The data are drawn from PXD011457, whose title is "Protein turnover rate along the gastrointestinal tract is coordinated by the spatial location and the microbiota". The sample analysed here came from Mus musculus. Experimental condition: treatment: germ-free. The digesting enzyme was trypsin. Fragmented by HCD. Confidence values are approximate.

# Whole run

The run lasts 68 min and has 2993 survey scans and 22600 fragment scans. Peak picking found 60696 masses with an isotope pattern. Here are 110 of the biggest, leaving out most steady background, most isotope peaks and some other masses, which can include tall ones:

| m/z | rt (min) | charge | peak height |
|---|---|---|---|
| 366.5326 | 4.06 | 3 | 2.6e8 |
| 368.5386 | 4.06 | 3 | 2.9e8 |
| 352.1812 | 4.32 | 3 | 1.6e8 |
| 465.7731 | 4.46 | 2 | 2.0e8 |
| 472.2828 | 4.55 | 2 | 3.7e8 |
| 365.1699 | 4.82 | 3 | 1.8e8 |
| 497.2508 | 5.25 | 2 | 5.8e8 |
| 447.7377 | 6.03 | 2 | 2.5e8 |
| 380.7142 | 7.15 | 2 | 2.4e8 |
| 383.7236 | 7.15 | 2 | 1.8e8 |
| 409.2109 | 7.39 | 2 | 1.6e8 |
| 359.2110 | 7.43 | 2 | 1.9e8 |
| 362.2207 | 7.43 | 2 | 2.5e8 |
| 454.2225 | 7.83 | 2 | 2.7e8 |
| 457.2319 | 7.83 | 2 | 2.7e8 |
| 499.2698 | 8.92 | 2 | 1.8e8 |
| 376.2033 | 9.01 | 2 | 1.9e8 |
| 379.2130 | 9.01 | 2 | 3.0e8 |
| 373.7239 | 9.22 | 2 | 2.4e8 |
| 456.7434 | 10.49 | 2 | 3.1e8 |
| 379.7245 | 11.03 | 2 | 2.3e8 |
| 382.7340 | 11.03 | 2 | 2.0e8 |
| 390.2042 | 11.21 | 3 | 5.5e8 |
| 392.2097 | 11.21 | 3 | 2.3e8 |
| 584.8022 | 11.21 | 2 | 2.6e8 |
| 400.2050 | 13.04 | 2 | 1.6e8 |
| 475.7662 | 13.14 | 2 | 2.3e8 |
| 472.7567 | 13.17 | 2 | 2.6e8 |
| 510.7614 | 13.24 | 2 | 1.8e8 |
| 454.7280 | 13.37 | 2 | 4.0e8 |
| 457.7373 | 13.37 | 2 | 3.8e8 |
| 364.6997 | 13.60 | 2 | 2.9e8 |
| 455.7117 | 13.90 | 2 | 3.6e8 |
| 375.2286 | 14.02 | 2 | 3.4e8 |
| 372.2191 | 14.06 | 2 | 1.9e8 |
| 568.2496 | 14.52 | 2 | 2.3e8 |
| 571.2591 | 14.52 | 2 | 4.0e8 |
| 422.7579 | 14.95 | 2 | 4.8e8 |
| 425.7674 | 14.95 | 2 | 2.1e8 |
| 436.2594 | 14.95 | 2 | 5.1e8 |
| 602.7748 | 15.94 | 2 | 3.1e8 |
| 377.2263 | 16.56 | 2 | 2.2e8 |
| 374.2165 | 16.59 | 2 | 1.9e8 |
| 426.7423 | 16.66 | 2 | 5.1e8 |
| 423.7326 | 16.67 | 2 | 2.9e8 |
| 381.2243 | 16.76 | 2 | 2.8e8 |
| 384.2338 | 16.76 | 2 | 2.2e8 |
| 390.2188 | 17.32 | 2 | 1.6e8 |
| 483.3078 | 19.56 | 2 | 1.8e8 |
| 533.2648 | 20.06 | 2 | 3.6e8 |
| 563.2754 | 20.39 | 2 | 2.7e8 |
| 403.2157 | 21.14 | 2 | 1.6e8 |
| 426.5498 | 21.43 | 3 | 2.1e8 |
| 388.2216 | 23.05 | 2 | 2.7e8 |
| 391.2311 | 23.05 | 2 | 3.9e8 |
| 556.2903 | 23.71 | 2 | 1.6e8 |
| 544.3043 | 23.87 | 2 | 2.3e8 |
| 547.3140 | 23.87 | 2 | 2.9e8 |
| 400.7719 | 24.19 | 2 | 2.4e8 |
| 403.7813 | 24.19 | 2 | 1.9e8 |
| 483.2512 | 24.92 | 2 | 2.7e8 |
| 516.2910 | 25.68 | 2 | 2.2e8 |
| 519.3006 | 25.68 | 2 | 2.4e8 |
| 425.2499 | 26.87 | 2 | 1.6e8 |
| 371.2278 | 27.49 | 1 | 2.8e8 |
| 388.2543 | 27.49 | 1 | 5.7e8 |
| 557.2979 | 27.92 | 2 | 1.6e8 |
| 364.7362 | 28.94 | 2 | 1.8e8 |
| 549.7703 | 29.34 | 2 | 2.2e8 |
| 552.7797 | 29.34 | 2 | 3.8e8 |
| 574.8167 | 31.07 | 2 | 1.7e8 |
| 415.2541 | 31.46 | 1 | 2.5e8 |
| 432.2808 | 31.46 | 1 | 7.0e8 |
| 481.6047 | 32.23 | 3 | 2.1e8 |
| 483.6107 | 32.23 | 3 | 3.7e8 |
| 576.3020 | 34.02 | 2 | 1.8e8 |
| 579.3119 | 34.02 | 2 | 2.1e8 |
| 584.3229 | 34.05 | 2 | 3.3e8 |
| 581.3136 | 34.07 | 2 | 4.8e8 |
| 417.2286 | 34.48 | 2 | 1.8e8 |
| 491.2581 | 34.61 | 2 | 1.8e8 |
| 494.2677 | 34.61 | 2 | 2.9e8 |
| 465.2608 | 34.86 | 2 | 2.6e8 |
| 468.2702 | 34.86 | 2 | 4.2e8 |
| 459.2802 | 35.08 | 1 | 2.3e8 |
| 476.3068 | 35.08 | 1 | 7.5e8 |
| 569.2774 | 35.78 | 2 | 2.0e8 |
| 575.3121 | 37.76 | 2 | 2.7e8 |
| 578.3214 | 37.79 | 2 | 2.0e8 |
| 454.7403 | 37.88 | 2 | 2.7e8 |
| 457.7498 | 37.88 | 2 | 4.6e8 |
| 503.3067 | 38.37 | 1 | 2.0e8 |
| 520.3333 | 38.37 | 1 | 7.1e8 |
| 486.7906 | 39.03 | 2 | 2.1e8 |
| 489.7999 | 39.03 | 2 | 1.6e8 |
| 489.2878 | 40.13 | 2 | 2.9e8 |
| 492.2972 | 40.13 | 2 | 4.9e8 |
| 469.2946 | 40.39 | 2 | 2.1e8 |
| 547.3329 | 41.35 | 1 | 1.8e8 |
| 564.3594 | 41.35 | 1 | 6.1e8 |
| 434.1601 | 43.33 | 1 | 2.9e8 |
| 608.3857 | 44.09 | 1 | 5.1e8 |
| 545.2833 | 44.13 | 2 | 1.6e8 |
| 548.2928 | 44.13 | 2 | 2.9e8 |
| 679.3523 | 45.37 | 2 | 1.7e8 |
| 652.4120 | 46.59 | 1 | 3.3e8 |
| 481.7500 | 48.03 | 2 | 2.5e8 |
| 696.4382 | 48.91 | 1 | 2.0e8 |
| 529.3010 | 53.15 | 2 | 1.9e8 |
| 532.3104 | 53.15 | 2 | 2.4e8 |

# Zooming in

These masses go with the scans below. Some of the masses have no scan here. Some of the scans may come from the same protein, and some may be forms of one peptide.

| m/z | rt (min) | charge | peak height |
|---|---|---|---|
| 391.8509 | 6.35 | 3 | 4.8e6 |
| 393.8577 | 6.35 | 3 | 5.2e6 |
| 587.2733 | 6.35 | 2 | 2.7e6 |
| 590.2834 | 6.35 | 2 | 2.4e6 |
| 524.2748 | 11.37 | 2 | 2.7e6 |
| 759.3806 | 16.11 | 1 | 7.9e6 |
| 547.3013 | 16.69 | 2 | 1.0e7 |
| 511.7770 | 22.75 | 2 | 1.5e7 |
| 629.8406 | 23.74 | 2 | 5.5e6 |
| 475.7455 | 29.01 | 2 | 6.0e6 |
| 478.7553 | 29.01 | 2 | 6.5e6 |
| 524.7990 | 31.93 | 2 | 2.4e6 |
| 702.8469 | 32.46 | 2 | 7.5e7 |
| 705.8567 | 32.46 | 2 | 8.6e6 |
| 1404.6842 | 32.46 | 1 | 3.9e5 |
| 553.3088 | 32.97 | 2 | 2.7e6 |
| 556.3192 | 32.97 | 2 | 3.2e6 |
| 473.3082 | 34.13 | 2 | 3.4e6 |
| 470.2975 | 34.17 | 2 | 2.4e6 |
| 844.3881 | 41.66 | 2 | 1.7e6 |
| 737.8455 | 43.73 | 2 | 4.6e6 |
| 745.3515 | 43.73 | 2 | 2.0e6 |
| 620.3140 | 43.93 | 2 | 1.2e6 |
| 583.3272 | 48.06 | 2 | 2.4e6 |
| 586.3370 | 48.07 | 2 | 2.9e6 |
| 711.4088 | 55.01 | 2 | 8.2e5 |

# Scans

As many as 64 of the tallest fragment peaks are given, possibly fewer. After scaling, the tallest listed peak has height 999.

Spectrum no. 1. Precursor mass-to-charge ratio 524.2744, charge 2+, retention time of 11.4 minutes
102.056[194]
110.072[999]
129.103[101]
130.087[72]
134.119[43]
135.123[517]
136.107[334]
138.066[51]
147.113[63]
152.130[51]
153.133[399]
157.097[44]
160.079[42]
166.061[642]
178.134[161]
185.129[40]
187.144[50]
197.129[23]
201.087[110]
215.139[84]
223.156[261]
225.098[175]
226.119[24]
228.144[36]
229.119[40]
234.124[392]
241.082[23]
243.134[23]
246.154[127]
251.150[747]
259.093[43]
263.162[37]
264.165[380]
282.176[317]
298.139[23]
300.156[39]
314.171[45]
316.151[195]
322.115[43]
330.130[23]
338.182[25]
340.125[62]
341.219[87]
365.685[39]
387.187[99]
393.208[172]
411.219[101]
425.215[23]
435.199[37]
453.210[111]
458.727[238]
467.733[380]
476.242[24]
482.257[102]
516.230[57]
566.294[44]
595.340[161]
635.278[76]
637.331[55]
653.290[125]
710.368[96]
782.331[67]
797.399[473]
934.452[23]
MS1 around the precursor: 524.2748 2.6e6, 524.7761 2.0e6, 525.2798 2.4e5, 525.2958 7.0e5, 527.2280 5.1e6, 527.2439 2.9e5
Ion assignments: y1 at 153.13, y2 at 282.18, y3 at 411.22, y4 at 482.26, y5 at 595.34, y6 at 710.37, y7 at 797.40, y8 at 934.45, y8++ at 467.73, b2 at 251.15, b3 at 338.18, b4 at 453.21, b5 at 566.29, b6 at 637.33, y1-H2O at 135.12, y1-NH3 at 136.11, y2-H2O at 264.17, y3-H2O at 393.21, y8-H2O++ at 458.73, b4-H2O at 435.20, a2 at 223.16, a4 at 425.22, LA internal at 185.13, AE internal at 201.09, HS internal at 225.10, DL internal at 229.12, EE-H2O internal at 241.08, EE internal at 259.09, SDL-H2O internal at 298.14, DLA internal at 300.16, LAE internal at 314.17, SDL internal at 316.15, HSD-H2O internal at 322.12, AEE internal at 330.13, HSD internal at 340.13, SDLA internal at 387.19, imm. E at 102.06, imm. H at 110.07
Likeliest peptide: IHSDLAEEK[Label:13C(6)]
ID confidence: high, 99%
Source protein: Desmoglein-2 (Dsg2, O55111)

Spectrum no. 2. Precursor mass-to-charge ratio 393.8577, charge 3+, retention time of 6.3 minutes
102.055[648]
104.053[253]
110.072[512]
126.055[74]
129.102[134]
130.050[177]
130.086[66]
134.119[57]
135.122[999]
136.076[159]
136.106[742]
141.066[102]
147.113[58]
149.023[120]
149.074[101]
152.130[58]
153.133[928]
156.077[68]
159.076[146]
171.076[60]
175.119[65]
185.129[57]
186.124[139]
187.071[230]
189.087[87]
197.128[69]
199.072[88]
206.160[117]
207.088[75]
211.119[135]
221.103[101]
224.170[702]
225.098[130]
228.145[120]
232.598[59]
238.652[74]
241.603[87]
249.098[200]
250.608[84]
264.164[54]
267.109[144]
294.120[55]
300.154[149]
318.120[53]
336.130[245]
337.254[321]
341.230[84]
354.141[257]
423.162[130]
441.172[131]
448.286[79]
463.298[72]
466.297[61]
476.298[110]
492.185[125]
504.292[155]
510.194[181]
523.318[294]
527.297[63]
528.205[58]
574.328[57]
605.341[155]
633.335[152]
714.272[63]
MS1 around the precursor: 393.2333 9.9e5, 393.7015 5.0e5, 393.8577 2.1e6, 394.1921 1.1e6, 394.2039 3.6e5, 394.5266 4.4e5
Ion assignments: y1 at 153.13, y2 at 224.17, y3 at 337.25, y4 at 466.30, y5 at 523.32, b3 at 354.14, b4 at 441.17, b5 at 528.21, b7 at 714.27, y1-H2O at 135.12, y1-NH3 at 136.11, y2-H2O at 206.16, y4-H2O at 448.29, b2-H2O at 199.07, b3-H2O at 336.13, b4-H2O at 423.16, b5-H2O at 510.19, a2 at 189.09, EG-CO internal at 159.08, LA internal at 185.13, EG internal at 187.07, HS-H2O internal at 207.09, HS internal at 225.10, EH-H2O internal at 249.10, EH internal at 267.11, GEL internal at 300.15, imm. E at 102.06, imm. H at 110.07
Likeliest peptide: SEHSSEGELAK[Label:13C(6)]
ID confidence: high, 98%
Source protein: Basigin (Bsg, P18572)

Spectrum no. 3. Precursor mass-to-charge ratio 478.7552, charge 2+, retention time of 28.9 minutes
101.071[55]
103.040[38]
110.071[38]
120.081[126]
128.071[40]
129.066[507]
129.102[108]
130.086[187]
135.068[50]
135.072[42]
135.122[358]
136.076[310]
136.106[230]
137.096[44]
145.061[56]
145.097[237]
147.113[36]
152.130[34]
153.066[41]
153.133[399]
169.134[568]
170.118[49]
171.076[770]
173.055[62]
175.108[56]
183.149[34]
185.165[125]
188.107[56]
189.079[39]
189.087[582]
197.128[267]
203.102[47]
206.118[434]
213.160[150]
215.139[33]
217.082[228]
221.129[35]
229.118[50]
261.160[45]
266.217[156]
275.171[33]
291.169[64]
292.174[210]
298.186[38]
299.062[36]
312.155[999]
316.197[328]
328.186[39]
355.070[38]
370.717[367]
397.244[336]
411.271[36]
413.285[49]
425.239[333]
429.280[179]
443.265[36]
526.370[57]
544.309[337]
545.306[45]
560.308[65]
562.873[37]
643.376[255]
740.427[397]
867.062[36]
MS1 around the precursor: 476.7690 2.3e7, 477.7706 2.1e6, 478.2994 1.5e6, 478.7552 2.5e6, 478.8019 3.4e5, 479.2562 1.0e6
Ion assignments: y1 at 153.13, y2 at 316.20, y3 at 429.28, y4 at 544.31, y5 at 643.38, y6 at 740.43, y6++ at 370.72, b2 at 217.08, y1-H2O at 135.12, y1-NH3 at 136.11, y2-H2O at 298.19, y3-H2O at 411.27, a2 at 189.09, DPV internal at 312.16, VDI internal at 328.19, PVDI internal at 425.24, imm. Y at 136.08
Likeliest peptide: TDPVDIYK[Label:13C(6)]
ID confidence: high, 99%
Source protein: Ras GTPase-activating-like protein IQGAP1 (Iqgap1, Q9JKF1)

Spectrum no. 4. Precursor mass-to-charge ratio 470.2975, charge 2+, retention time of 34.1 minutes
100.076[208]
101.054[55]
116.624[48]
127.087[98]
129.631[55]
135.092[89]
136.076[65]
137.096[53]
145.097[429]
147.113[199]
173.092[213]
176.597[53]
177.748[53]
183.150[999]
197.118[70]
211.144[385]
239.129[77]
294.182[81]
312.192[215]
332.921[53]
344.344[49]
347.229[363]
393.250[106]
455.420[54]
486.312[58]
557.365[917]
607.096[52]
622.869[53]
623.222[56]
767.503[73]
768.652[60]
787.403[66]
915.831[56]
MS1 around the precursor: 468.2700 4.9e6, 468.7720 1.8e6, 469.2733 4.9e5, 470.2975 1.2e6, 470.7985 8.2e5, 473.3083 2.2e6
Ion assignments: y1 at 147.11, y3 at 347.23, y5 at 557.37, y7 at 767.50, b2 at 173.09, a2 at 145.10, PI-CO internal at 183.15, PI internal at 211.14, TPI-H2O internal at 294.18, TPI internal at 312.19
Likeliest peptide: ATPIPITVK
ID confidence: fairly high, 95%
Source protein: Desmoglein-2 (Dsg2, O55111)

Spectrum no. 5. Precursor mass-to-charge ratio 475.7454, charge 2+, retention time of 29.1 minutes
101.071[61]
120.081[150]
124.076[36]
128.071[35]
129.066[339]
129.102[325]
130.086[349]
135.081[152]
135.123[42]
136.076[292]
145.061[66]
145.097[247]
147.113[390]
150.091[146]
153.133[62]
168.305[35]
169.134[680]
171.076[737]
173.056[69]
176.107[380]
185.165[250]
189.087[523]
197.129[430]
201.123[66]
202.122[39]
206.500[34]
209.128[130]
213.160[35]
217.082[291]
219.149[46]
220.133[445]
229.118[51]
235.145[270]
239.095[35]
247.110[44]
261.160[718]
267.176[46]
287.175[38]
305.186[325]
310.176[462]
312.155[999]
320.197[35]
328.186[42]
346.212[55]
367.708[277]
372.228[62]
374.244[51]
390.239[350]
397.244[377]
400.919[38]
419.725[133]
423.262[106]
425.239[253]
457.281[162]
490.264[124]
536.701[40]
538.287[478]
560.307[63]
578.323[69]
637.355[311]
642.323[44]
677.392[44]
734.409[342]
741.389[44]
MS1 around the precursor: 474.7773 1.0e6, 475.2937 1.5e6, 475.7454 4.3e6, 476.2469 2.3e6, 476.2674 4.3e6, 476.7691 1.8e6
Relative to scan 3, this peptide measures about 6.02 Da lighter. Shared peaks include scan 3's b2. Shifted by that mass: that scan's y1 to 147.11, y2 to 310.18, y3 to 423.26, y4 to 538.29, y5 to 637.36.
Ion assignments: y1 at 147.11, y2 at 310.18, y3 at 423.26, y4 at 538.29, y5 at 637.36, y6 at 734.41, y6++ at 367.71, b2 at 217.08, y1-H2O at 129.10, y1-NH3 at 130.09, a2 at 189.09, DPV internal at 312.16, VDI internal at 328.19, PVDI internal at 425.24, imm. Y at 136.08
Likeliest peptide: TDPVDIYK
ID confidence: high, 99%
Source protein: Ras GTPase-activating-like protein IQGAP1 (Iqgap1, Q9JKF1)

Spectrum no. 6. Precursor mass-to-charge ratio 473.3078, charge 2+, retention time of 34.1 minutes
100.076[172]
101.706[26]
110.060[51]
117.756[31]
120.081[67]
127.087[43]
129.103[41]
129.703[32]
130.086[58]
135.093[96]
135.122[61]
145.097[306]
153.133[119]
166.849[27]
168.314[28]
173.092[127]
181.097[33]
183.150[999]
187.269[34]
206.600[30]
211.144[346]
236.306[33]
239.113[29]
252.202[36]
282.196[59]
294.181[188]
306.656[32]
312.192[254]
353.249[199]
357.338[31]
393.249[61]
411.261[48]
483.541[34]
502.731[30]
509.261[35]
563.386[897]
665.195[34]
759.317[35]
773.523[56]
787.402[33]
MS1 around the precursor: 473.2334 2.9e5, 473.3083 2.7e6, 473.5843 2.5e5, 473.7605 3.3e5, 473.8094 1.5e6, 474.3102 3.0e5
Relative to scan 4, this peptide measures about 6.02 Da heavier. Shared peaks include scan 4's b2. Shifted by that mass: scan 4's y1 to 153.13, y3 to 353.25, y5 to 563.39, y7 to 773.52.
Ion assignments: y1 at 153.13, y2 at 252.20, y3 at 353.25, y5 at 563.39, y5++ at 282.20, y7 at 773.52, b2 at 173.09, y1-H2O at 135.12, a2 at 145.10, TPI-H2O internal at 294.18, TPI internal at 312.19, PITV internal at 411.26
Likeliest peptide: ATPIPITVK[Label:13C(6)]
ID confidence: high, 99%
Source protein: Desmoglein-2 (Dsg2, O55111)

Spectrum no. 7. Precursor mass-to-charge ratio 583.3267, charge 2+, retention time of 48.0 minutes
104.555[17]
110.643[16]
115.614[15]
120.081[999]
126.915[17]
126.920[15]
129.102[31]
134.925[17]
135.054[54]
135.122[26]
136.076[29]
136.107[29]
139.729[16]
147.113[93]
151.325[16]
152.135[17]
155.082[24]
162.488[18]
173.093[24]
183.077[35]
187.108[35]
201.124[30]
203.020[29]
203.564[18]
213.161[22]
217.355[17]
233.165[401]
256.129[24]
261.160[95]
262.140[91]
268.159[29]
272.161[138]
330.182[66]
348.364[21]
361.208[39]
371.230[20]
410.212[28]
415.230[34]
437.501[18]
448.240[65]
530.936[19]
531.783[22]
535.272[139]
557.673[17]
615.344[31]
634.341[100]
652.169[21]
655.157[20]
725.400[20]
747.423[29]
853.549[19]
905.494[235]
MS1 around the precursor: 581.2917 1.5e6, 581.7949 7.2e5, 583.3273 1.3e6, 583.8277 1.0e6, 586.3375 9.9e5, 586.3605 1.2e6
Ion assignments: y1 at 147.11, y2 at 262.14, y3 at 361.21, y4 at 448.24, y5 at 535.27, y6 at 634.34, y7 at 747.42, y9 at 905.49, b2 at 261.16, y1-H2O at 129.10, b3-H2O at 330.18, a2 at 233.17, VS internal at 187.11, LS internal at 201.12, IV internal at 213.16, LSA internal at 272.16, SAIV internal at 371.23, imm. F at 120.08
Likeliest peptide: FLSAIVSSVDK
ID confidence: high, 99%
Source protein: Ras GTPase-activating-like protein IQGAP1 (Iqgap1, Q9JKF1)

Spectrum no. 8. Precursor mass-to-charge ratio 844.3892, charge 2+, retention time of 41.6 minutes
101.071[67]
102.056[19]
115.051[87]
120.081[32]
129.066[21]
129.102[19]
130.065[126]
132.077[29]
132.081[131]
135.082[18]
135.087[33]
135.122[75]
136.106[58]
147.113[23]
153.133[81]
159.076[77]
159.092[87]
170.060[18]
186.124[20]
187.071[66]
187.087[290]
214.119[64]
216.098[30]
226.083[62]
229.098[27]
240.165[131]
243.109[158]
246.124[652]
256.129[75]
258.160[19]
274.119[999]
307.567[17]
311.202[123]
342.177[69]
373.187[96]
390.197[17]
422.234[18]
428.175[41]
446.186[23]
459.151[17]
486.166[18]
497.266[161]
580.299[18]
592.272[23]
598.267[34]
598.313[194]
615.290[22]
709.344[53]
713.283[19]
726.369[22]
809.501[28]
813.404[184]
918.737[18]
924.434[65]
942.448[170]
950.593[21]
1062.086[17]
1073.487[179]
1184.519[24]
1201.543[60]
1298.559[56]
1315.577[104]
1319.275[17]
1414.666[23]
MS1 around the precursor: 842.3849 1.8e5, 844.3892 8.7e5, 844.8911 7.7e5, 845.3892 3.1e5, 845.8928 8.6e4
Ion assignments: y1 at 153.13, y2 at 240.17, y3 at 311.20, y5 at 497.27, y6 at 598.31, y7 at 726.37, y8 at 813.40, y9 at 942.45, y10 at 1073.49, y11 at 1201.54, y12 at 1315.58, y13 at 1414.67, b2 at 274.12, b3 at 373.19, b5 at 615.29, y1-H2O at 135.12, y1-NH3 at 136.11, y4-H2O at 422.23, y6-H2O at 580.30, y7-NH3 at 709.34, y9-H2O at 924.43, y11-NH3 at 1184.52, y11-H2O++ at 592.27, y12-NH3 at 1298.56, b5-NH3 at 598.27, a2 at 246.12, TG internal at 159.08, VN-CO internal at 186.12, GE internal at 187.07, VN internal at 214.12, SQ internal at 216.10, NQ internal at 243.11, VNQ internal at 342.18, ESQT internal at 446.19, imm. Q at 101.07, imm. E at 102.06, imm. W at 159.09
Likeliest peptide: SWVNQMESQTGEASK[Label:13C(6)]
ID confidence: high, 99%
Source protein: Ras GTPase-activating-like protein IQGAP1 (Iqgap1, Q9JKF1)

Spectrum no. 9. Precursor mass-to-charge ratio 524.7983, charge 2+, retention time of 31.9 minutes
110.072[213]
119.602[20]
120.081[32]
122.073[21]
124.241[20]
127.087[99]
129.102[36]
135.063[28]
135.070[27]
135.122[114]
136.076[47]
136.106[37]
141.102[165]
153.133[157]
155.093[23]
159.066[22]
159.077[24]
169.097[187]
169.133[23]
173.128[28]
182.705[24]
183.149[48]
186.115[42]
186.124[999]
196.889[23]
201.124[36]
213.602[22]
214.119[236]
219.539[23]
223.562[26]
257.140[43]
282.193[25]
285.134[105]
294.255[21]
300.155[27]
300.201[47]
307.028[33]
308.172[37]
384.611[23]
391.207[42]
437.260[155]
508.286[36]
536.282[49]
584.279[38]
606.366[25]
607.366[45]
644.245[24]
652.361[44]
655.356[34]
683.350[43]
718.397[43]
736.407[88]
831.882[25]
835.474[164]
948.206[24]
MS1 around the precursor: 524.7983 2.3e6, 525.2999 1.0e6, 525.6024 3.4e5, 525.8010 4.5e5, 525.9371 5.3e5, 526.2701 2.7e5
Ion assignments: y1 at 153.13, y2 at 300.20, y3 at 437.26, y5 at 607.37, y6 at 736.41, y7 at 835.47, b2 at 214.12, y1-H2O at 135.12, y1-NH3 at 136.11, y2-H2O at 282.19, y6-H2O at 718.40, a2 at 186.12, HF-CO internal at 257.14, HF internal at 285.13, EGI internal at 300.16, GIH internal at 308.17, imm. H at 110.07, imm. F at 120.08
Likeliest peptide: NVVEGIHFK[Label:13C(6)]
ID confidence: high, 99%
Source protein: Desmoglein-2 (Dsg2, O55111)

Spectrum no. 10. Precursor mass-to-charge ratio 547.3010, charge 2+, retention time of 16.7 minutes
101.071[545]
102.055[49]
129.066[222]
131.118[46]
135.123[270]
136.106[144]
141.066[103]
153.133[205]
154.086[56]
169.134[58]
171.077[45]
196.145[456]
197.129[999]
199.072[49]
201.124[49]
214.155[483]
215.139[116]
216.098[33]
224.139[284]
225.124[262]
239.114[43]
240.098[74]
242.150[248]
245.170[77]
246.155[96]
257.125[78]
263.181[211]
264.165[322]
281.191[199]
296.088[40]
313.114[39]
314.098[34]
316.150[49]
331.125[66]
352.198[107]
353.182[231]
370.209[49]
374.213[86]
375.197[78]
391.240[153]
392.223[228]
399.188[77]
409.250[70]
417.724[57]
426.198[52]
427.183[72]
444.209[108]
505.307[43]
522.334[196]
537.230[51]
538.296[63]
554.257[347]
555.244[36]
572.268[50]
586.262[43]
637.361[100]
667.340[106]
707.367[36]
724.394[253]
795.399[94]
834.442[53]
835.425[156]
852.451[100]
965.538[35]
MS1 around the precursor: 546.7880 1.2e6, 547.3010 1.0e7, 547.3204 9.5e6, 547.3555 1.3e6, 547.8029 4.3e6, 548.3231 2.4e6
Ion assignments: y1 at 153.13, y2 at 281.19, y3 at 409.25, y4 at 522.33, y5 at 637.36, y6 at 724.39, y7 at 852.45, y8 at 965.54, b2 at 242.15, b3 at 370.21, b5 at 572.27, y1-H2O at 135.12, y1-NH3 at 136.11, y2-H2O at 263.18, y2-NH3 at 264.17, y3-H2O at 391.24, y3-NH3 at 392.22, y4-NH3 at 505.31, y6-NH3 at 707.37, y7-H2O at 834.44, y7-NH3 at 835.43, y7-H2O++ at 417.72, b2-H2O at 224.14, b2-NH3 at 225.12, b3-H2O at 352.20, b3-NH3 at 353.18, b5-H2O at 554.26, b5-NH3 at 555.24, b6-H2O at 667.34, b7-H2O at 795.40, a1 at 101.07, a2 at 214.16, p-H2O++ at 538.30, QS internal at 216.10, QQ internal at 257.13, QSD-H2O internal at 313.11, SDL internal at 316.15, QSD internal at 331.13, LQSD internal at 444.21
Likeliest peptide: QLQSDLQQK[Label:13C(6)]
ID confidence: high, 99%
Source protein: Ras GTPase-activating-like protein IQGAP1 (Iqgap1, Q9JKF1)

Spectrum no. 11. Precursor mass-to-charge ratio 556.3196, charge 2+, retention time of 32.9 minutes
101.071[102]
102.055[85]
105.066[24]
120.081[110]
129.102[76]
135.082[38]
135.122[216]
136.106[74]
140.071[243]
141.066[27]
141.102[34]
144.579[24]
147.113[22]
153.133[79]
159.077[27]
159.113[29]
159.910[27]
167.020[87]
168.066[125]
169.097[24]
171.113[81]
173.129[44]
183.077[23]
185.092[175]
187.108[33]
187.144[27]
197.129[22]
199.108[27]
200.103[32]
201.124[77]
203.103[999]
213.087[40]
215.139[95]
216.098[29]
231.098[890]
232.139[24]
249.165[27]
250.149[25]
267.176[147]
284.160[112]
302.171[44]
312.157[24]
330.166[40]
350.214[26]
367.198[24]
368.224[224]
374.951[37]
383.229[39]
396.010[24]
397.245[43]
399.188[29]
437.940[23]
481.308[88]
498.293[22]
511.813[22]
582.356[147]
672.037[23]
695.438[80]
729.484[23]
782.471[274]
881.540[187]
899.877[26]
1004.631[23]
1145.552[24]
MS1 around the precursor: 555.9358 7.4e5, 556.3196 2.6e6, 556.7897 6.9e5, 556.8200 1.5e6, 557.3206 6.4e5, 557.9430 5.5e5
Ion assignments: y1 at 153.13, y2 at 267.18, y3 at 368.22, y4 at 481.31, y5 at 582.36, y6 at 695.44, y7 at 782.47, y8 at 881.54, b2 at 231.10, b3 at 330.17, y1-H2O at 135.12, y1-NH3 at 136.11, y2-H2O at 249.17, y2-NH3 at 250.15, y3-H2O at 350.21, y7-NH3++ at 383.23, b2-H2O at 213.09, b3-H2O at 312.16, b4-H2O at 399.19, a2 at 203.10, a3 at 302.17, VS-CO internal at 159.11, VS-H2O internal at 169.10, SL-CO internal at 173.13, VS internal at 187.11, LT-CO internal at 187.14, LT-H2O internal at 197.13, SL internal at 201.12, LT internal at 215.14, TN internal at 216.10, imm. E at 102.06
Likeliest peptide: TEVSLTLTNK[Label:13C(6)]
ID confidence: high, 99%
Source protein: Ras GTPase-activating-like protein IQGAP1 (Iqgap1, Q9JKF1)

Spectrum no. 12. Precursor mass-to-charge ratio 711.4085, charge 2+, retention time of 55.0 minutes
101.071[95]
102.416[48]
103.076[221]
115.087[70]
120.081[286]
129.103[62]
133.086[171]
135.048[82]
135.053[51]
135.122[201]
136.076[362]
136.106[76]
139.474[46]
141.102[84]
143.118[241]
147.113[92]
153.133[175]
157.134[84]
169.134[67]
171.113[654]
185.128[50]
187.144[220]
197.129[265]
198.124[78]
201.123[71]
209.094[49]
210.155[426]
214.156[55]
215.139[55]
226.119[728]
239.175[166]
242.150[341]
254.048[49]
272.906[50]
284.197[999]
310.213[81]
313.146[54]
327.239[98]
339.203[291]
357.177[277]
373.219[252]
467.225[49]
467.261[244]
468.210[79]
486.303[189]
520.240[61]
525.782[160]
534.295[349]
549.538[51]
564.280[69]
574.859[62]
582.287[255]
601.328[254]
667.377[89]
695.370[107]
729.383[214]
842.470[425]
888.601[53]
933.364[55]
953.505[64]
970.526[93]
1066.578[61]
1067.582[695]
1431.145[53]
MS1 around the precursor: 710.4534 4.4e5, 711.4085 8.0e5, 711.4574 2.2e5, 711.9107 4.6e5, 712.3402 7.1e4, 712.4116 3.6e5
Ion assignments: y1 at 153.13, y2 at 210.16, y3 at 373.22, y4 at 486.30, y5 at 601.33, y6 at 729.38, y7 at 842.47, y8 at 970.53, y9 at 1067.58, y9++ at 534.30, b2 at 171.11, b3 at 284.20, y1-H2O at 135.12, y1-NH3 at 136.11, y8-NH3 at 953.51, y9-NH3++ at 525.78, a2 at 143.12, LA-CO internal at 157.13, LA internal at 185.13, PQ-CO internal at 198.12, QI-CO internal at 214.16, PQ internal at 226.12, QI internal at 242.15, PQI internal at 339.20, IQD internal at 357.18, PQIQ internal at 467.26, QDLY internal at 520.24, PQIQD internal at 582.29, PQIQDL internal at 695.37, imm. Q at 101.07, imm. Y at 136.08
Likeliest peptide: LGLAPQIQDLYGK[Label:13C(6)]
ID confidence: high, 99%
Source protein: Ras GTPase-activating-like protein IQGAP1 (Iqgap1, Q9JKF1)

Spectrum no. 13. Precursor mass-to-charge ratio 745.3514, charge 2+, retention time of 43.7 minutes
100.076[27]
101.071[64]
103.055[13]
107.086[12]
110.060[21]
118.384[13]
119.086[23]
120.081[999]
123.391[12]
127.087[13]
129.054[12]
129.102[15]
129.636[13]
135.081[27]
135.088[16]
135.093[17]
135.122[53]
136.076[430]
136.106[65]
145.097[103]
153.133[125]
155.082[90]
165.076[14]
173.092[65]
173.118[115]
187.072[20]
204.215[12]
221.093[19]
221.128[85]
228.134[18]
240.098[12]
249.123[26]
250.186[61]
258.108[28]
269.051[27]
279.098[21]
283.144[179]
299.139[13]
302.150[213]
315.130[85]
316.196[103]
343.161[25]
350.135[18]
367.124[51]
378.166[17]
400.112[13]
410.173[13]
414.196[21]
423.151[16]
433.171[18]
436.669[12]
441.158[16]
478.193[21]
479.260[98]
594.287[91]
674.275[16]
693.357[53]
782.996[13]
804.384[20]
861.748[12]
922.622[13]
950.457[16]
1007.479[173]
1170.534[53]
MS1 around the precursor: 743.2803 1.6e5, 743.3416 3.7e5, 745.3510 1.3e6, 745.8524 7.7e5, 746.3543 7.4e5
Ion assignments: y1 at 153.13, y2 at 316.20, y3 at 479.26, y4 at 594.29, y5 at 693.36, y7 at 950.46, y8 at 1007.48, y9 at 1170.53, b2 at 173.09, y1-H2O at 135.12, y1-NH3 at 136.11, y6-NH3 at 804.38, b2-H2O at 155.08, b3-H2O at 302.15, a2 at 145.10, GE internal at 187.07, YG internal at 221.09, TF-CO internal at 221.13, QV internal at 228.13, EQ-H2O internal at 240.10, TF internal at 249.12, EQ internal at 258.11, DY internal at 279.10, GEQ internal at 315.13, QVD internal at 343.16, YGE internal at 350.14, VDY internal at 378.17, GEQV internal at 414.20, YGEQ internal at 478.19, imm. Q at 101.07, imm. F at 120.08, imm. Y at 136.08
Likeliest peptide: ATFYGEQVDYYK[Label:13C(6)]
ID confidence: high, 99%
Source protein: Ras GTPase-activating-like protein IQGAP1 (Iqgap1, Q9JKF1)

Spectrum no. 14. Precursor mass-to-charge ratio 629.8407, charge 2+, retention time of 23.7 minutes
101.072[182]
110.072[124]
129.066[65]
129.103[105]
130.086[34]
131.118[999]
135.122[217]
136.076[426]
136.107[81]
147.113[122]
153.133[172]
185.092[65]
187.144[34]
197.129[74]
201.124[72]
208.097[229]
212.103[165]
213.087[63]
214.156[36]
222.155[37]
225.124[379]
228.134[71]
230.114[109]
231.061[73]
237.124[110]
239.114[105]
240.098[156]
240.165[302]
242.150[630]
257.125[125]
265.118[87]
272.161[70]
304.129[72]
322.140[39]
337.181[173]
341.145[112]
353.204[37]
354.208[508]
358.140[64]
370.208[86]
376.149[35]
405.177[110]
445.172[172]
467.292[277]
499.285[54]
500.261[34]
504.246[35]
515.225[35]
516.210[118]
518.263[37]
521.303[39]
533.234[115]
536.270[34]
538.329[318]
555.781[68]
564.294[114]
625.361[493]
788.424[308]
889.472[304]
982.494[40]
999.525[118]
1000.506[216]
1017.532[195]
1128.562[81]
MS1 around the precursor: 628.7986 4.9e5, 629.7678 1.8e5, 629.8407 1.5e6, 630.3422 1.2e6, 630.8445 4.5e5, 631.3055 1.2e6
Ion assignments: y1 at 153.13, y2 at 240.17, y3 at 354.21, y4 at 467.29, y5 at 538.33, y6 at 625.36, y7 at 788.42, y8 at 889.47, y9 at 1017.53, b2 at 242.15, b3 at 370.21, y1-H2O at 135.12, y1-NH3 at 136.11, y2-H2O at 222.16, y3-NH3 at 337.18, y5-NH3 at 521.30, y9-H2O at 999.53, y9-NH3 at 1000.51, y9-H2O++ at 500.26, y10-NH3 at 1128.56, y10-H2O++ at 564.29, b2-NH3 at 225.12, a2 at 214.16, QT-H2O internal at 212.10, LN internal at 228.13, QT internal at 230.11, TY-CO internal at 237.12, QQ internal at 257.13, TY internal at 265.12, SAL internal at 272.16, YSA-H2O internal at 304.13, YSA internal at 322.14, imm. Q at 101.07, imm. Y at 136.08
Likeliest peptide: LQQTYSALNSK[Label:13C(6)]
ID confidence: high, 99%
Source protein: Ras GTPase-activating-like protein IQGAP1 (Iqgap1, Q9JKF1)

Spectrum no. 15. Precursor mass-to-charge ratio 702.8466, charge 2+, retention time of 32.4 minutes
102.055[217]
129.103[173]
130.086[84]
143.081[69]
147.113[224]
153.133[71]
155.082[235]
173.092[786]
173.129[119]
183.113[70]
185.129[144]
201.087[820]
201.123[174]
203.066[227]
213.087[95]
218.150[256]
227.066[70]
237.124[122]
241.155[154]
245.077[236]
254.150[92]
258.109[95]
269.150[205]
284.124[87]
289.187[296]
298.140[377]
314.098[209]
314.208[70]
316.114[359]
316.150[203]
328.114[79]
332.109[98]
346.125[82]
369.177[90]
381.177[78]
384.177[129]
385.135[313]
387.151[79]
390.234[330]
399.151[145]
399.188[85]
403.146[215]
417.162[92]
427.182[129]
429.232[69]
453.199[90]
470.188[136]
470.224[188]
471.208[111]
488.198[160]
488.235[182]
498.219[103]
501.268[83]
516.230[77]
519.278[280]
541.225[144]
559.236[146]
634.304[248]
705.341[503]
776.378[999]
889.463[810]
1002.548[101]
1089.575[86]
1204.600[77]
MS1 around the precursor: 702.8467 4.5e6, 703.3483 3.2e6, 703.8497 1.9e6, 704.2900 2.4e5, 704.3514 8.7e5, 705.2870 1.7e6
Ion assignments: y1 at 147.11, y2 at 218.15, y3 at 289.19, y4 at 390.23, y5 at 519.28, y6 at 634.30, y7 at 705.34, y8 at 776.38, y9 at 889.46, y10 at 1002.55, y11 at 1089.58, y12 at 1204.60, b2 at 201.09, b3 at 316.11, b4 at 403.15, b5 at 516.23, y1-H2O at 129.10, y1-NH3 at 130.09, y2-NH3 at 201.12, y5-H2O at 501.27, b4-H2O at 385.14, b5-H2O at 498.22, a2 at 173.09, a5 at 488.24, AA internal at 143.08, LA internal at 185.13, DS internal at 203.07, ED-H2O internal at 227.07, ED internal at 245.08, AAD internal at 258.11, DSL-H2O internal at 298.14, EDS-H2O internal at 314.10, SLL internal at 314.21, DSL internal at 316.15, DET-H2O internal at 328.11, EDS internal at 332.11, DET internal at 346.13, AADE internal at 387.15, ADET internal at 417.16, DSLL internal at 429.23, imm. E at 102.06
Likeliest peptide: AEDSLLAADETAAK
ID confidence: high, 99%
Source protein: Tropomyosin 1, alpha (Tpm1, F8WID5)

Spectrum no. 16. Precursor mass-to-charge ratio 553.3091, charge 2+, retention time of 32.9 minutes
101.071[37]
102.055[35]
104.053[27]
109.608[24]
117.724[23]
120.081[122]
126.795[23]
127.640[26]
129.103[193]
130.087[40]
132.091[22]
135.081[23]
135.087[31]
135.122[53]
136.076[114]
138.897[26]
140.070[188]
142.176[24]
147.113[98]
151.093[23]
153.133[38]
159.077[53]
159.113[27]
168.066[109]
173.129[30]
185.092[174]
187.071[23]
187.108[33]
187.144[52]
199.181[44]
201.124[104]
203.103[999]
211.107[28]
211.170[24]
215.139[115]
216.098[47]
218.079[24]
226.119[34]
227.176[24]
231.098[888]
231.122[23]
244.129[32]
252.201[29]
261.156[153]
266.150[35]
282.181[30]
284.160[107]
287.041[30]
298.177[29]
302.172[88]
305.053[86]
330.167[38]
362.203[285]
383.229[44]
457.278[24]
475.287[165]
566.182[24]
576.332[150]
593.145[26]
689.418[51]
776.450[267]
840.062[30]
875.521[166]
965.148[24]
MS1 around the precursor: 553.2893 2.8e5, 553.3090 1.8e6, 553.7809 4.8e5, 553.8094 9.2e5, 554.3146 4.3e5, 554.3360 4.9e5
Relative to scan 11, the neutral mass is about 6.02 Da lighter. Recurring here: that scan's b2 and b3. Shifted by that mass: scan 11's y1 to 147.11, y2 to 261.16, y3 to 362.20, y4 to 475.29, y5 to 576.33.
Ion assignments: y1 at 147.11, y2 at 261.16, y3 at 362.20, y4 at 475.29, y5 at 576.33, y6 at 689.42, y7 at 776.45, y8 at 875.52, b2 at 231.10, b3 at 330.17, y1-H2O at 129.10, y1-NH3 at 130.09, y2-NH3 at 244.13, y4-H2O at 457.28, a2 at 203.10, a3 at 302.17, VS-CO internal at 159.11, SL-CO internal at 173.13, VS internal at 187.11, LT-CO internal at 187.14, SL internal at 201.12, LT internal at 215.14, TN internal at 216.10, imm. E at 102.06
Likeliest peptide: TEVSLTLTNK
ID confidence: high, 99%
Source protein: Ras GTPase-activating-like protein IQGAP1 (Iqgap1, Q9JKF1)

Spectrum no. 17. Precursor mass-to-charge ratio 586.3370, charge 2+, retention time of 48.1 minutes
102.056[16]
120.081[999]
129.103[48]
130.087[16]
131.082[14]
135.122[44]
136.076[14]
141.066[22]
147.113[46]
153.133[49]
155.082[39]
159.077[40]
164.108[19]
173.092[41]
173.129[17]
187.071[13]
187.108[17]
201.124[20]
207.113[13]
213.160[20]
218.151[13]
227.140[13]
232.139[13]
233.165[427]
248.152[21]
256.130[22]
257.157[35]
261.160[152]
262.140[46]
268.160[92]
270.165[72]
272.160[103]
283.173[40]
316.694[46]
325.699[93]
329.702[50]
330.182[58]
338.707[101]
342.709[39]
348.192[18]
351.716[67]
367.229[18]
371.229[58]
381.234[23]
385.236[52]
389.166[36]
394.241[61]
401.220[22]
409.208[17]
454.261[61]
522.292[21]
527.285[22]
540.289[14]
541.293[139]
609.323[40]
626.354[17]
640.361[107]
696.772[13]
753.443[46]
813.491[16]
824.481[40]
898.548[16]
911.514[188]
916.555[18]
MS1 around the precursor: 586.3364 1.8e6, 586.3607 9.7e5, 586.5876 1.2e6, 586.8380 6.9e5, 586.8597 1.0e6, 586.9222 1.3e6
Relative to scan 7, this peptide measures about 6.02 Da heavier. The peaks in common include scan 7's b2. Moved by the same mass: scan 7's y1 to 153.13, y2 to 268.16, y3 to 367.23, y4 to 454.26, y5 to 541.29.
Ion assignments: y1 at 153.13, y2 at 268.16, y3 at 367.23, y4 at 454.26, y5 at 541.29, y6 at 640.36, y7 at 753.44, y8 at 824.48, y9 at 911.51, b2 at 261.16, b3 at 348.19, y1-H2O at 135.12, b3-H2O at 330.18, b4-H2O at 401.22, a2 at 233.17, SA-CO internal at 131.08, SA-H2O internal at 141.07, SA internal at 159.08, LS-CO internal at 173.13, VS internal at 187.11, LS internal at 201.12, IV internal at 213.16, LSA internal at 272.16, SAIV internal at 371.23, SSVD internal at 389.17, imm. F at 120.08
Likeliest peptide: FLSAIVSSVDK[Label:13C(6)]
ID confidence: high, 99%
Source protein: Ras GTPase-activating-like protein IQGAP1 (Iqgap1, Q9JKF1)

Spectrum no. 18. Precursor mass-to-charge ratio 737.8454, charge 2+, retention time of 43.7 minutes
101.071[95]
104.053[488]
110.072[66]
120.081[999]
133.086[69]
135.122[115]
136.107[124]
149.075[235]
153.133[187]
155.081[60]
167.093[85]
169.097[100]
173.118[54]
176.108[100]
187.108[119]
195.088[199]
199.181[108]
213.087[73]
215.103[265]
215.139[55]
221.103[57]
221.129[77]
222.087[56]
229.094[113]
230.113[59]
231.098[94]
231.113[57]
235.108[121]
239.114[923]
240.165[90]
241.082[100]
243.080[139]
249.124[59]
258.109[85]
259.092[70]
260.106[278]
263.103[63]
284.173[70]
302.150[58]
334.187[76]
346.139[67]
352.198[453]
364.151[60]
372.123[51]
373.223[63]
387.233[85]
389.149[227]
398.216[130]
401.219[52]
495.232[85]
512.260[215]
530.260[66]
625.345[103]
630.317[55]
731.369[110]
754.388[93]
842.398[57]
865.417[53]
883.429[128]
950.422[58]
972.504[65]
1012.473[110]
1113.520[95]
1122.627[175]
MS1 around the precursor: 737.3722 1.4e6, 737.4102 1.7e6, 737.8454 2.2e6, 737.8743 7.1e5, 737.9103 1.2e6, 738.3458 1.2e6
Ion assignments: y1 at 153.13, y2 at 284.17, y3 at 398.22, y4 at 512.26, y5 at 625.35, y6 at 754.39, y7 at 883.43, y8 at 1012.47, y9 at 1113.52, b2 at 215.10, y1-H2O at 135.12, y1-NH3 at 136.11, y4-NH3 at 495.23, y7-H2O at 865.42, a2 at 187.11, DFT-H2O internal at 346.14, DFT internal at 364.15, imm. M at 104.05, imm. F at 120.08
Likeliest peptide: VDFTEEEINNMK[Label:13C(6)]
ID confidence: high, 99%
Source protein: Ras GTPase-activating-like protein IQGAP1 (Iqgap1, Q9JKF1)

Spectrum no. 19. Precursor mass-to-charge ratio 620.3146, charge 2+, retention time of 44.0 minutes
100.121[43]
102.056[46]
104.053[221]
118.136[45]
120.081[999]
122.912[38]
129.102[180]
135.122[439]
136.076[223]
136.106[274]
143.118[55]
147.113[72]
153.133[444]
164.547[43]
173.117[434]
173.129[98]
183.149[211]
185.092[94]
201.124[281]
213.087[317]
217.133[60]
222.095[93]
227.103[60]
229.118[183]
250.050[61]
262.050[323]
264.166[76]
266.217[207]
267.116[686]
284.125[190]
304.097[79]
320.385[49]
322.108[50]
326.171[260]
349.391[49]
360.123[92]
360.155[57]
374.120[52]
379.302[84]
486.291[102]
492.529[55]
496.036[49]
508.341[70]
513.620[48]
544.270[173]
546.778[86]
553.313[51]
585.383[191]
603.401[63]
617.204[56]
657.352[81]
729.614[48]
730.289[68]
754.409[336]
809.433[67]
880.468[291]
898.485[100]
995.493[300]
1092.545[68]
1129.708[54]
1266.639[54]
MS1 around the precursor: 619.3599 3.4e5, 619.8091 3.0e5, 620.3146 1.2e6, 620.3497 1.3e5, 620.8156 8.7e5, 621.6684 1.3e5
Ion assignments: y1 at 153.13, y2 at 266.22, y3 at 379.30, y4 at 508.34, y7 at 809.43, y8 at 880.47, y9 at 995.49, y10 at 1092.55, y10++ at 546.78, b3 at 360.16, y1-H2O at 135.12, y1-NH3 at 136.11, a2 at 217.13, PDA internal at 284.13, EDE internal at 374.12, imm. E at 102.06, imm. F at 120.08
Likeliest peptide: FPDAGEDELLK[Label:13C(6)]
ID confidence: high, 99%
Source protein: Ras GTPase-activating-like protein IQGAP1 (Iqgap1, Q9JKF1)

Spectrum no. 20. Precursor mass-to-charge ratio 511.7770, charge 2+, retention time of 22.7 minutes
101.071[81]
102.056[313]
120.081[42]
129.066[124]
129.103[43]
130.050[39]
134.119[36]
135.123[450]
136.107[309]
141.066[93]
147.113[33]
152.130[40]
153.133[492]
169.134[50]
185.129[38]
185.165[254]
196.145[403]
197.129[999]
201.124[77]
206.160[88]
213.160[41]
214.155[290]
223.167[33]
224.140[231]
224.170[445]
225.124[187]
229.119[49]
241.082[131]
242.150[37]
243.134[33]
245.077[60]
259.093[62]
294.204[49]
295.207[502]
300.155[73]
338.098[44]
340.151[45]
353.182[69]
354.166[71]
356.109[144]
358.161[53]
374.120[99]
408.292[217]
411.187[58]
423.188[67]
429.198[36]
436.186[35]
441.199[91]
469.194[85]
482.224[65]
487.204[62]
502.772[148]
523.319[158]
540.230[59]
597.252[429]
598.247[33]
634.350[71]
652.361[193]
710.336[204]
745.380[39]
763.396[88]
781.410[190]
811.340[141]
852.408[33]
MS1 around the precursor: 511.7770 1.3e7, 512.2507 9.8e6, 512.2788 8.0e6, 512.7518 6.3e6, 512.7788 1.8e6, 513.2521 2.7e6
Ion assignments: y1 at 153.13, y2 at 224.17, y3 at 295.21, y4 at 408.29, y5 at 523.32, y6 at 652.36, y7 at 781.41, b2 at 242.15, y1-H2O at 135.12, y1-NH3 at 136.11, y2-H2O at 206.16, y6-H2O at 634.35, y7-H2O at 763.40, b2-H2O at 224.14, b2-NH3 at 225.12, b3-H2O at 353.18, b3-NH3 at 354.17, b4-H2O at 482.22, b5-H2O at 597.25, b6-H2O at 710.34, b8-H2O at 852.41, a1 at 101.07, a2 at 214.16, p-H2O++ at 502.77, IA internal at 185.13, DI-CO internal at 201.12, DI internal at 229.12, EE-H2O internal at 241.08, LE internal at 243.13, ED internal at 245.08, EE internal at 259.09, DIA internal at 300.16, EDI-H2O internal at 340.15, EED-H2O internal at 356.11, EDI internal at 358.16, EED internal at 374.12, EDIA internal at 429.20, LEED internal at 487.20, imm. E at 102.06
Likeliest peptide: QLEEDIAAK[Label:13C(6)]
ID confidence: high, 99%
Source protein: Tropomyosin 1, alpha (Tpm1, F8WID5)

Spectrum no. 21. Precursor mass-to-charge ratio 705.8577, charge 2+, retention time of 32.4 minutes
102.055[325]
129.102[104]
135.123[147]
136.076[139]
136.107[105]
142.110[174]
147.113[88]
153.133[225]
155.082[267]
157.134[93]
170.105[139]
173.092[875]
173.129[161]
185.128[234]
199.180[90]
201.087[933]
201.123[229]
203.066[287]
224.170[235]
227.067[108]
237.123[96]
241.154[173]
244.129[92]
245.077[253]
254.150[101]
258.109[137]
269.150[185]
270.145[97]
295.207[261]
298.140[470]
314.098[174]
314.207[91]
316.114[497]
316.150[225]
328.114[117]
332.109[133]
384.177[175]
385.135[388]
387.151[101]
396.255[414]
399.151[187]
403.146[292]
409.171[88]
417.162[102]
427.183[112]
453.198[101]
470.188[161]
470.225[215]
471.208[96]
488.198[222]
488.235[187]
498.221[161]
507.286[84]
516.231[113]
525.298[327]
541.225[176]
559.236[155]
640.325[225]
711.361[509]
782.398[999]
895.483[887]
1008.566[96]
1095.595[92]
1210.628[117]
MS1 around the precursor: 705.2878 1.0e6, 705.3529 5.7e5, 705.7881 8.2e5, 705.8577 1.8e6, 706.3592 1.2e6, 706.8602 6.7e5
Compared with scan 15, the neutral mass is about 6.02 Da heavier. Recurring here: scan 15's b2, b3, b4 and b5. Shifted by that mass: that scan's y1 to 153.13, y2 to 224.17, y3 to 295.21, y4 to 396.26, y5 to 525.30.
Ion assignments: y1 at 153.13, y2 at 224.17, y3 at 295.21, y4 at 396.26, y5 at 525.30, y6 at 640.33, y7 at 711.36, y8 at 782.40, y9 at 895.48, y10 at 1008.57, y11 at 1095.60, y12 at 1210.63, b2 at 201.09, b3 at 316.11, b4 at 403.15, b5 at 516.23, y1-H2O at 135.12, y1-NH3 at 136.11, y5-H2O at 507.29, b4-H2O at 385.14, b5-H2O at 498.22, a2 at 173.09, a5 at 488.24, LA-CO internal at 157.13, SL-CO internal at 173.13, LA internal at 185.13, SL internal at 201.12, DS internal at 203.07, ED-H2O internal at 227.07, TAA internal at 244.13, ED internal at 245.08, AAD internal at 258.11, DSL-H2O internal at 298.14, EDS-H2O internal at 314.10, SLL internal at 314.21, DSL internal at 316.15, EDS internal at 332.11, AADE internal at 387.15, ADET internal at 417.16, imm. E at 102.06
Likeliest peptide: AEDSLLAADETAAK[Label:13C(6)]
ID confidence: high, 99%
Source protein: Tropomyosin 1, alpha (Tpm1, F8WID5)

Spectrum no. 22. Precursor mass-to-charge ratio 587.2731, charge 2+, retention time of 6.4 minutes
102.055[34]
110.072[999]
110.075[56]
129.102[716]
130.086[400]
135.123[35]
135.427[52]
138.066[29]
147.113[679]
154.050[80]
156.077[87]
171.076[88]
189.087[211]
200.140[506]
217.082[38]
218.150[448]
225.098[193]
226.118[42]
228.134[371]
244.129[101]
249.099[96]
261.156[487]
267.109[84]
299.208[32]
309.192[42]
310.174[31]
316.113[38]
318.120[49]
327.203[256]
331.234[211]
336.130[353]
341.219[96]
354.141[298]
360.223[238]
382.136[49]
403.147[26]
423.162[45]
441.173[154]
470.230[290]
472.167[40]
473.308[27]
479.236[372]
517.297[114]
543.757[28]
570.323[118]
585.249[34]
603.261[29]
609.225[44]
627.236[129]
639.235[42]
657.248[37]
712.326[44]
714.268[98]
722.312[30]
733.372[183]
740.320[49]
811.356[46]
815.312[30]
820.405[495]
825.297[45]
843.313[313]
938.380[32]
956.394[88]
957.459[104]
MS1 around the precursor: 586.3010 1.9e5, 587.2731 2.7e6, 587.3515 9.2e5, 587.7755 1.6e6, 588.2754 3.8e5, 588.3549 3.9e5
Against scan 2, the neutral mass is about 6.02 Da lighter. Shared peaks include scan 2's b3, b4 and b7. Moved by the same mass: scan 2's y1 to 147.11, y2 to 218.15, y3 to 331.23, y5 to 517.30.
Ion assignments: y1 at 147.11, y2 at 218.15, y3 at 331.23, y5 at 517.30, y7 at 733.37, y8 at 820.41, y9 at 957.46, y9++ at 479.24, y10++ at 543.76, b2 at 217.08, b3 at 354.14, b4 at 441.17, b6 at 657.25, b7 at 714.27, b8 at 843.31, b9 at 956.39, y1-H2O at 129.10, y1-NH3 at 130.09, y2-H2O at 200.14, y9-H2O++ at 470.23, b3-H2O at 336.13, b4-H2O at 423.16, b6-H2O at 639.24, b8-H2O at 825.30, b9-H2O at 938.38, a2 at 189.09, a8 at 815.31, HS internal at 225.10, EH-H2O internal at 249.10, EH internal at 267.11, EGE internal at 316.11, SEGE internal at 403.15, imm. E at 102.06, imm. H at 110.07
Likeliest peptide: SEHSSEGELAK
ID confidence: high, 99%
Source protein: Basigin (Bsg, P18572)

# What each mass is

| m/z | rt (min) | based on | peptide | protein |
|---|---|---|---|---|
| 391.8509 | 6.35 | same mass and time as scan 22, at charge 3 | SEHSSEGELAK | Bsg |
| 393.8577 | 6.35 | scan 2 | SEHSSEGELAK[Label:13C(6)] | Bsg |
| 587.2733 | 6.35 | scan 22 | SEHSSEGELAK | Bsg |
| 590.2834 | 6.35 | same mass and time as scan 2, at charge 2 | SEHSSEGELAK[Label:13C(6)] | Bsg |
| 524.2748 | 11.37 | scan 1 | IHSDLAEEK[Label:13C(6)] | Dsg2 |
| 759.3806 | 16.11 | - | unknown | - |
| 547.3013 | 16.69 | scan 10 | QLQSDLQQK[Label:13C(6)] | Iqgap1 |
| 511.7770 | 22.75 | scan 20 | QLEEDIAAK[Label:13C(6)] | Tpm1 |
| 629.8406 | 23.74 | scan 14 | LQQTYSALNSK[Label:13C(6)] | Iqgap1 |
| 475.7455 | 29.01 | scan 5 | TDPVDIYK | Iqgap1 |
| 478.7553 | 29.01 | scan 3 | TDPVDIYK[Label:13C(6)] | Iqgap1 |
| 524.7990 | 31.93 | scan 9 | NVVEGIHFK[Label:13C(6)] | Dsg2 |
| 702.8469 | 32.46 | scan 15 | AEDSLLAADETAAK | Tpm1 |
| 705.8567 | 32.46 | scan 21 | AEDSLLAADETAAK[Label:13C(6)] | Tpm1 |
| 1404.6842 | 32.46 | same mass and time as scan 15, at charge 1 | AEDSLLAADETAAK | Tpm1 |
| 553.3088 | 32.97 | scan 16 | TEVSLTLTNK | Iqgap1 |
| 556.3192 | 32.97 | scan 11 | TEVSLTLTNK[Label:13C(6)] | Iqgap1 |
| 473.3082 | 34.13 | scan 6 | ATPIPITVK[Label:13C(6)] | Dsg2 |
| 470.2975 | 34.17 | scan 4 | ATPIPITVK | Dsg2 |
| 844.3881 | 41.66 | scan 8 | SWVNQMESQTGEASK[Label:13C(6)] | Iqgap1 |
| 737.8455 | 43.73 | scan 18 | VDFTEEEINNMK[Label:13C(6)] | Iqgap1 |
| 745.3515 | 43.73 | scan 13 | ATFYGEQVDYYK[Label:13C(6)] | Iqgap1 |
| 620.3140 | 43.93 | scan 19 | FPDAGEDELLK[Label:13C(6)] | Iqgap1 |
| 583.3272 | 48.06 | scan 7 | FLSAIVSSVDK | Iqgap1 |
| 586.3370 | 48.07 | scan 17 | FLSAIVSSVDK[Label:13C(6)] | Iqgap1 |
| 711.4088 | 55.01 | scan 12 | LGLAPQIQDLYGK[Label:13C(6)] | Iqgap1 |

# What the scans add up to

- Scans 1, 4, 6 and 9: 3 peptides of Desmoglein-2 (Dsg2, O55111). These scans cover residues 78-86, 375-383 and 386-394 of its 1122 residues.
- Scans 3, 5, 7, 8, 10, 11, 12, 13, 14, 16, 17, 18 and 19: 10 peptides of Ras GTPase-activating-like protein IQGAP1 (Iqgap1, Q9JKF1). These scans cover residues 162-186, 349-357, 1089-1111, 1145-1155, 1175-1185, 1359-1368 and 1506-1528 of its 1657 residues.
- Scans 15, 20 and 21: 2 peptides of Tropomyosin 1, alpha (Tpm1, F8WID5). These scans cover residues 38-46 and 67-80 of its 326 residues.